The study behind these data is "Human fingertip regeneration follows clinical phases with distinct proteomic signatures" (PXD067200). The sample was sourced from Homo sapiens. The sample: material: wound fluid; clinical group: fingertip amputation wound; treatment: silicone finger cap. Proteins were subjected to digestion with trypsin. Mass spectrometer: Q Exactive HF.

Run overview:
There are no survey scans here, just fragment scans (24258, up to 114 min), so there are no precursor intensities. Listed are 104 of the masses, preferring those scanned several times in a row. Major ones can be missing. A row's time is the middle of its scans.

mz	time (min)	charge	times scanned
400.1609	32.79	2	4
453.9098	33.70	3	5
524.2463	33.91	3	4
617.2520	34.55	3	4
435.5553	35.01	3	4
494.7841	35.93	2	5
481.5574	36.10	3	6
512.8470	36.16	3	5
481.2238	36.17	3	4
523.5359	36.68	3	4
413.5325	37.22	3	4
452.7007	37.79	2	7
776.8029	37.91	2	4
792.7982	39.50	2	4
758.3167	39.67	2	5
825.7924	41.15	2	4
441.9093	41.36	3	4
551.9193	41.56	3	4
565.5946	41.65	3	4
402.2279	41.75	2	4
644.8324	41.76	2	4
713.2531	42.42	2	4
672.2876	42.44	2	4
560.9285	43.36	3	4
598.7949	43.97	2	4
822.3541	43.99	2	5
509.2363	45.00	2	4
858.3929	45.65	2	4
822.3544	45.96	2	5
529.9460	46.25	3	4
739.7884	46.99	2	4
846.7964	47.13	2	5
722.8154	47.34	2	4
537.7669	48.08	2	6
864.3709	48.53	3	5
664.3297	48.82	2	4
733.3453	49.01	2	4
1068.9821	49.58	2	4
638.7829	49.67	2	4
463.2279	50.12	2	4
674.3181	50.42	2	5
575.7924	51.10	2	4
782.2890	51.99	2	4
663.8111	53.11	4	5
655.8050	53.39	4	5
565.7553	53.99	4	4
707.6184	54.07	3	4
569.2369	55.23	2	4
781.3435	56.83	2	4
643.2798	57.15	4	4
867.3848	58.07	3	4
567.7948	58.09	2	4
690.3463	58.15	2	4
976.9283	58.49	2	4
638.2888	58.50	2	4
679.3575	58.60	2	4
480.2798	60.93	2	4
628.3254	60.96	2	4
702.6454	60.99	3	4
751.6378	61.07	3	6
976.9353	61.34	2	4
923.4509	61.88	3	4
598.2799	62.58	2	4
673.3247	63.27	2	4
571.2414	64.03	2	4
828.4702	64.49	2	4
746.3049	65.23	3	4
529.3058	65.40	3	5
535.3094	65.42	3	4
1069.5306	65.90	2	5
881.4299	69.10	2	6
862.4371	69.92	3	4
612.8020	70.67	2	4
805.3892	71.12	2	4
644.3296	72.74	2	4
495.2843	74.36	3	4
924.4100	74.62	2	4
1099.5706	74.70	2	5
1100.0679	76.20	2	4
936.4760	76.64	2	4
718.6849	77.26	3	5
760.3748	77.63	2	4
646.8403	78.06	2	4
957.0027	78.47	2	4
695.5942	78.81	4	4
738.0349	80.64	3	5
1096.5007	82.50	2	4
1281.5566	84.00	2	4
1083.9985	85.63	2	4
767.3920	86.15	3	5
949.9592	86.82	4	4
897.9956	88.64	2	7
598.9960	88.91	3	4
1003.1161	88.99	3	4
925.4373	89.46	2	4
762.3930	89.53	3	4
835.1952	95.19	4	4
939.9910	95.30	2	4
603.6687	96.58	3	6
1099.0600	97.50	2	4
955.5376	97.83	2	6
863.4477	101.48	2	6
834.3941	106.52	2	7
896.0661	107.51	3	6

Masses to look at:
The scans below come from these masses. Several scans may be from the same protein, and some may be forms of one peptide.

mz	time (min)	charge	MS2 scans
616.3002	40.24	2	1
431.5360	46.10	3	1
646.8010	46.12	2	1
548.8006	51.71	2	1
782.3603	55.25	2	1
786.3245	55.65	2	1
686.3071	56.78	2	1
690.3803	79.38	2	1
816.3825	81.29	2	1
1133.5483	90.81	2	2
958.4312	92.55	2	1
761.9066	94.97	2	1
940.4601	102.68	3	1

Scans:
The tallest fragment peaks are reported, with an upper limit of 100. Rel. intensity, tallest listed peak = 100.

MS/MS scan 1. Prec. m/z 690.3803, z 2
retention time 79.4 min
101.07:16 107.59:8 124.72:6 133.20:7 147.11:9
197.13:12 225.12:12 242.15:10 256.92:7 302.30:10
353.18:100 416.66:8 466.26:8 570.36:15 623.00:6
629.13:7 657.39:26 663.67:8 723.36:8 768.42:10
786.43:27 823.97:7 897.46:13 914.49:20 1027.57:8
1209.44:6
Putative peptide: (pyro)-QLQLSEVPVLDR 0.90
Protein: Left-right determination factor 2 (LEFTY2, O00292)
Identified fragments:
mz,ion
101.07,imm Q
197.13,a2
225.12,b2
242.15,internal LQ
353.18,b3
466.26,b4
897.46,y8-NH3
914.49,y8
1027.57,y9

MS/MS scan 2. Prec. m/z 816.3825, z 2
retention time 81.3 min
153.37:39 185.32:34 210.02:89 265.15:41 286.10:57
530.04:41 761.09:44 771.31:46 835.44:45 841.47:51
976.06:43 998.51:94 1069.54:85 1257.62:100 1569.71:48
Putative peptide: DTSASTAYMELSSLR 0.90
Protein: Immunoglobulin heavy variable 1-3 (IGHV1-3, A0A0C4DH29)
Identified fragments:
mz,ion
286.10,b3-H2O
835.44,y7
998.51,y8
1069.54,y9
1257.62,y11

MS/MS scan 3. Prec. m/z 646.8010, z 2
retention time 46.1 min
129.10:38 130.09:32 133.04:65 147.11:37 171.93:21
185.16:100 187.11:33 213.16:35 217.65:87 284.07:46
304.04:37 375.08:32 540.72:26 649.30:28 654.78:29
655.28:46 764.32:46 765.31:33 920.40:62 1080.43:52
Putative peptide: VLC(cam)GVDYSHDK 0.99
Protein: C5a anaphylatoxin chemotactic receptor 1 (C5AR1, P21730)
Identified fragments:
mz,ion
129.10,y1-H2O
130.09,y1-NH3
133.04,imm C(cam)
147.11,y1
185.16,a2
213.16,b2
540.72,y9^2
649.30,y5
764.32,y6
920.40,y8
1080.43,y9

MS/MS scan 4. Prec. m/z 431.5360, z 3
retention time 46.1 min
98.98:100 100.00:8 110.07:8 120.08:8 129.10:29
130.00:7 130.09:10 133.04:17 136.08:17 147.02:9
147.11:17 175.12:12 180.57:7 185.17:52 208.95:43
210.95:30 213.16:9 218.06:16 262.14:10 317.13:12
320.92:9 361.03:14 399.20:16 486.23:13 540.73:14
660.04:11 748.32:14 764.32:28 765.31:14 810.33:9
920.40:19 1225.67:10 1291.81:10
Same neutral mass as scan 3, in a different charge state and at about the same time. Recurring here: that scan's b2, y1, y6, y8 and y9^2.
Putative peptide: VLC(cam)GVDYSHDK 0.99
Protein: C5a anaphylatoxin chemotactic receptor 1 (C5AR1, P21730)
Identified fragments:
mz,ion
110.07,imm H
129.10,y1-H2O
130.09,y1-NH3
133.04,imm C(cam)
136.08,imm Y
147.11,y1
185.17,a2
213.16,b2
262.14,y2
317.13,internal C(cam)GV
399.20,y3
486.23,y4
540.73,y9^2
764.32,y6
920.40,y8

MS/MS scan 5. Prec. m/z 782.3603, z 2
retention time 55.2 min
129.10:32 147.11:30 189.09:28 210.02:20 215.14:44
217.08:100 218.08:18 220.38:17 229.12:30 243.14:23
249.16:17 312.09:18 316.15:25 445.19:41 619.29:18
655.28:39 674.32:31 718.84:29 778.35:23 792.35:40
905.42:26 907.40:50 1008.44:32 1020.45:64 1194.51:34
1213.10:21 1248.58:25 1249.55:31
Putative peptide: SEVEVDIHYC(cam)QGK 0.99
Protein: von Willebrand factor (VWF, P04275)
Identified fragments:
mz,ion
129.10,y1-H2O
147.11,y1
189.09,a2
217.08,b2
229.12,internal EV
316.15,b3
445.19,b4
655.28,y5
674.32,y11^2
792.35,y6
905.42,y7
1020.45,y8
1248.58,y10

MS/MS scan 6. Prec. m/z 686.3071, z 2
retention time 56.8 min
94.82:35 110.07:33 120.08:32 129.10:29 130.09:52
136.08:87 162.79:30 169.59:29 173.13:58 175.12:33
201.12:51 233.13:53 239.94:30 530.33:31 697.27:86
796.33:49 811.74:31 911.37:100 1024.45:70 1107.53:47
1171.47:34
Putative peptide: TVM(ox)IDVC(cam)TTC(cam)R 0.99
Protein: von Willebrand factor (VWF, P04275)
Identified fragments:
mz,ion
173.13,a2
175.12,y1
201.12,b2
697.27,y5
911.37,y7
1024.45,y8

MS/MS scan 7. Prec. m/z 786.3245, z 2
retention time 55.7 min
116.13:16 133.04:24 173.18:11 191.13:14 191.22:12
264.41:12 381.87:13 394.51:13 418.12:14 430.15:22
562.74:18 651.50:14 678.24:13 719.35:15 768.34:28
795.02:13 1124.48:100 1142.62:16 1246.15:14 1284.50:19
Putative peptide: WTC(cam)PC(cam)VC(cam)TGSSTR 0.90
Protein: von Willebrand factor (VWF, P04275)
Identified fragments:
mz,ion
133.04,imm C(cam)
430.15,b3-H2O
562.74,y10^2
768.34,y7
1124.48,y10
1284.50,y11

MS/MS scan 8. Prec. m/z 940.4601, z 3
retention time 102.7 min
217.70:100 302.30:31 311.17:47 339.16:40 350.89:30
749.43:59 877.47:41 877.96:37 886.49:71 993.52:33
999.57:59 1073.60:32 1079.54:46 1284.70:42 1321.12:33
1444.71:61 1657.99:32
Putative peptide: QAGVC(cam)FGDSGSPLVC(cam)N(deam)GLIHGIASFVR 0.55; alternatively something unlisted 0.45
Protein: Neutrophil elastase (ELANE, P08246), if the peptide is right
Identified fragments:
mz,ion
339.16,b4-NH3
749.43,y7
877.47,y16^2
886.49,y8
999.57,y9
1284.70,y12
1444.71,y13

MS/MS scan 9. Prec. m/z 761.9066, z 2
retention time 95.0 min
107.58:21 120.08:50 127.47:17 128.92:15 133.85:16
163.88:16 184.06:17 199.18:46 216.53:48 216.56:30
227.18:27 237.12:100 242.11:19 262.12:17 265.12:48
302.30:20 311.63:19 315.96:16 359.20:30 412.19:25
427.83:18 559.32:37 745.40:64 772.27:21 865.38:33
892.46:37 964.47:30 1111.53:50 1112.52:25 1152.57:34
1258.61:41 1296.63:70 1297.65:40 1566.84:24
Putative peptide: LLSGPYFWSLPSR 0.99
Protein: Basement membrane-specific heparan sulfate proteoglycan core protein (HSPG2, P98160)
Identified fragments:
mz,ion
120.08,imm F
199.18,a2
227.18,b2
359.20,y3
559.32,y5
745.40,y6
892.46,y7
1152.57,y9
1296.63,y11

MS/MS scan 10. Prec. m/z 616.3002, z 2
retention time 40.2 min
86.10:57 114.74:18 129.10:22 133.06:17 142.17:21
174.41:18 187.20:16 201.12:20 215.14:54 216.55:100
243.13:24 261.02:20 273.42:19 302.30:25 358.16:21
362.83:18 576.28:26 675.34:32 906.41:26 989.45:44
Putative peptide: IEDAQVQDTGR 0.90
Protein: Hemicentin-1 (HMCN1, Q96RW7)
Identified fragments:
mz,ion
86.10,imm L/I
215.14,a2
243.13,b2
358.16,b3
576.28,y5
675.34,y6
989.45,y9

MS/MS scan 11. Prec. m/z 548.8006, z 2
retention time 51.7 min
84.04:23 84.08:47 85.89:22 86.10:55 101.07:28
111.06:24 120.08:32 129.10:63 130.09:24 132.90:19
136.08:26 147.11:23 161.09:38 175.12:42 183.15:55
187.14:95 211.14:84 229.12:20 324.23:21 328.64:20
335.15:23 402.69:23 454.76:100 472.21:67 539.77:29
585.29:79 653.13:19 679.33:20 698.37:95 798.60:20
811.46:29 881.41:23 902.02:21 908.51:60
Putative peptide: STPLLIHC(cam)R 0.99
Protein: Receptor-type tyrosine-protein phosphatase C (PTPRC, P08575)
Identified fragments:
mz,ion
86.10,imm L/I
161.09,a2
175.12,y1
183.15,internal PL-CO
211.14,internal PL
324.23,internal PLL
335.15,y2
454.76,y7^2
472.21,y3
585.29,y4
698.37,y5
811.46,y6
908.51,y7

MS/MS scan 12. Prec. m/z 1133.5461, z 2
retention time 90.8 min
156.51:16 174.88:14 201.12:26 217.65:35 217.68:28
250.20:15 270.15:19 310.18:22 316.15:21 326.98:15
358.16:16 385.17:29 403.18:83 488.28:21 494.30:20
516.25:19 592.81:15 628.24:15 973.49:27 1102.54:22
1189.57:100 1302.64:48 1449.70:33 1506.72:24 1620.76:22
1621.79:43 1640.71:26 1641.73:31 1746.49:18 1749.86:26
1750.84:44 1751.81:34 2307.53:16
Putative peptide: SSIDIENGFISESQYTYALK selected as M+1 0.90
Protein: Complement factor H (CFH, P08603)
Identified fragments:
mz,ion
201.12,internal SI
270.15,b3-H2O
316.15,internal SID
385.17,b4-H2O
403.18,b4
494.30,y4
516.25,b5
973.49,y8
1102.54,y9
1189.57,y10
1302.64,y11
1449.70,y12
1506.72,y13
1620.76,y14
1749.86,y15

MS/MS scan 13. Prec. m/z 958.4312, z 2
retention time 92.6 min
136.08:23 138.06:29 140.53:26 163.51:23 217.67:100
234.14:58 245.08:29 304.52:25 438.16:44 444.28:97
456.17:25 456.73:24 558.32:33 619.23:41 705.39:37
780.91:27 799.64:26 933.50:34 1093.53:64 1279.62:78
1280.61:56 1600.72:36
Putative peptide: EDAGTYWC(cam)EVFNPISK 0.99
Protein: Cell adhesion molecule CEACAM1 (CEACAM1, P13688)
Identified fragments:
mz,ion
136.08,imm Y
234.14,y2
245.08,b2
444.28,y4
456.17,b5-H2O
558.32,y5
619.23,b6-H2O
705.39,y6
933.50,y8
1093.53,y9
1279.62,y10
1600.72,y13

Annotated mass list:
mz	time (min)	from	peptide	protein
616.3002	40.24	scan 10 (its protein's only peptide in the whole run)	IEDAQVQDTGR	HMCN1 (rests on one peptide)
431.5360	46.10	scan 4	VLC(cam)GVDYSHDK	C5AR1
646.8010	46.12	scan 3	VLC(cam)GVDYSHDK	C5AR1
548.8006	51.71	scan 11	STPLLIHC(cam)R	PTPRC
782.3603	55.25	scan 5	SEVEVDIHYC(cam)QGK	VWF
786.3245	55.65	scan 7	WTC(cam)PC(cam)VC(cam)TGSSTR	VWF
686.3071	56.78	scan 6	TVM(ox)IDVC(cam)TTC(cam)R	VWF
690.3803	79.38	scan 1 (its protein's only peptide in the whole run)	(pyro)-QLQLSEVPVLDR	LEFTY2 (rests on one peptide)
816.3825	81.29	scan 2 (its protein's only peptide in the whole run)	DTSASTAYMELSSLR	IGHV1-3 (rests on one peptide)
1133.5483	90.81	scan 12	SSIDIENGFISESQYTYALK selected as M+1	CFH
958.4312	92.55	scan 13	EDAGTYWC(cam)EVFNPISK	CEACAM1
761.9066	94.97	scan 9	LLSGPYFWSLPSR	HSPG2
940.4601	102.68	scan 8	QAGVC(cam)FGDSGSPLVC(cam)N(deam)GLIHGIASFVR (uncertain)	ELANE, if the peptide is right

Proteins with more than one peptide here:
- Scans 5, 6 and 7: 3 peptides of von Willebrand factor (VWF, P04275). These scans cover residues 1944-1956, 2594-2604 and 2741-2753 of its 2813 residues.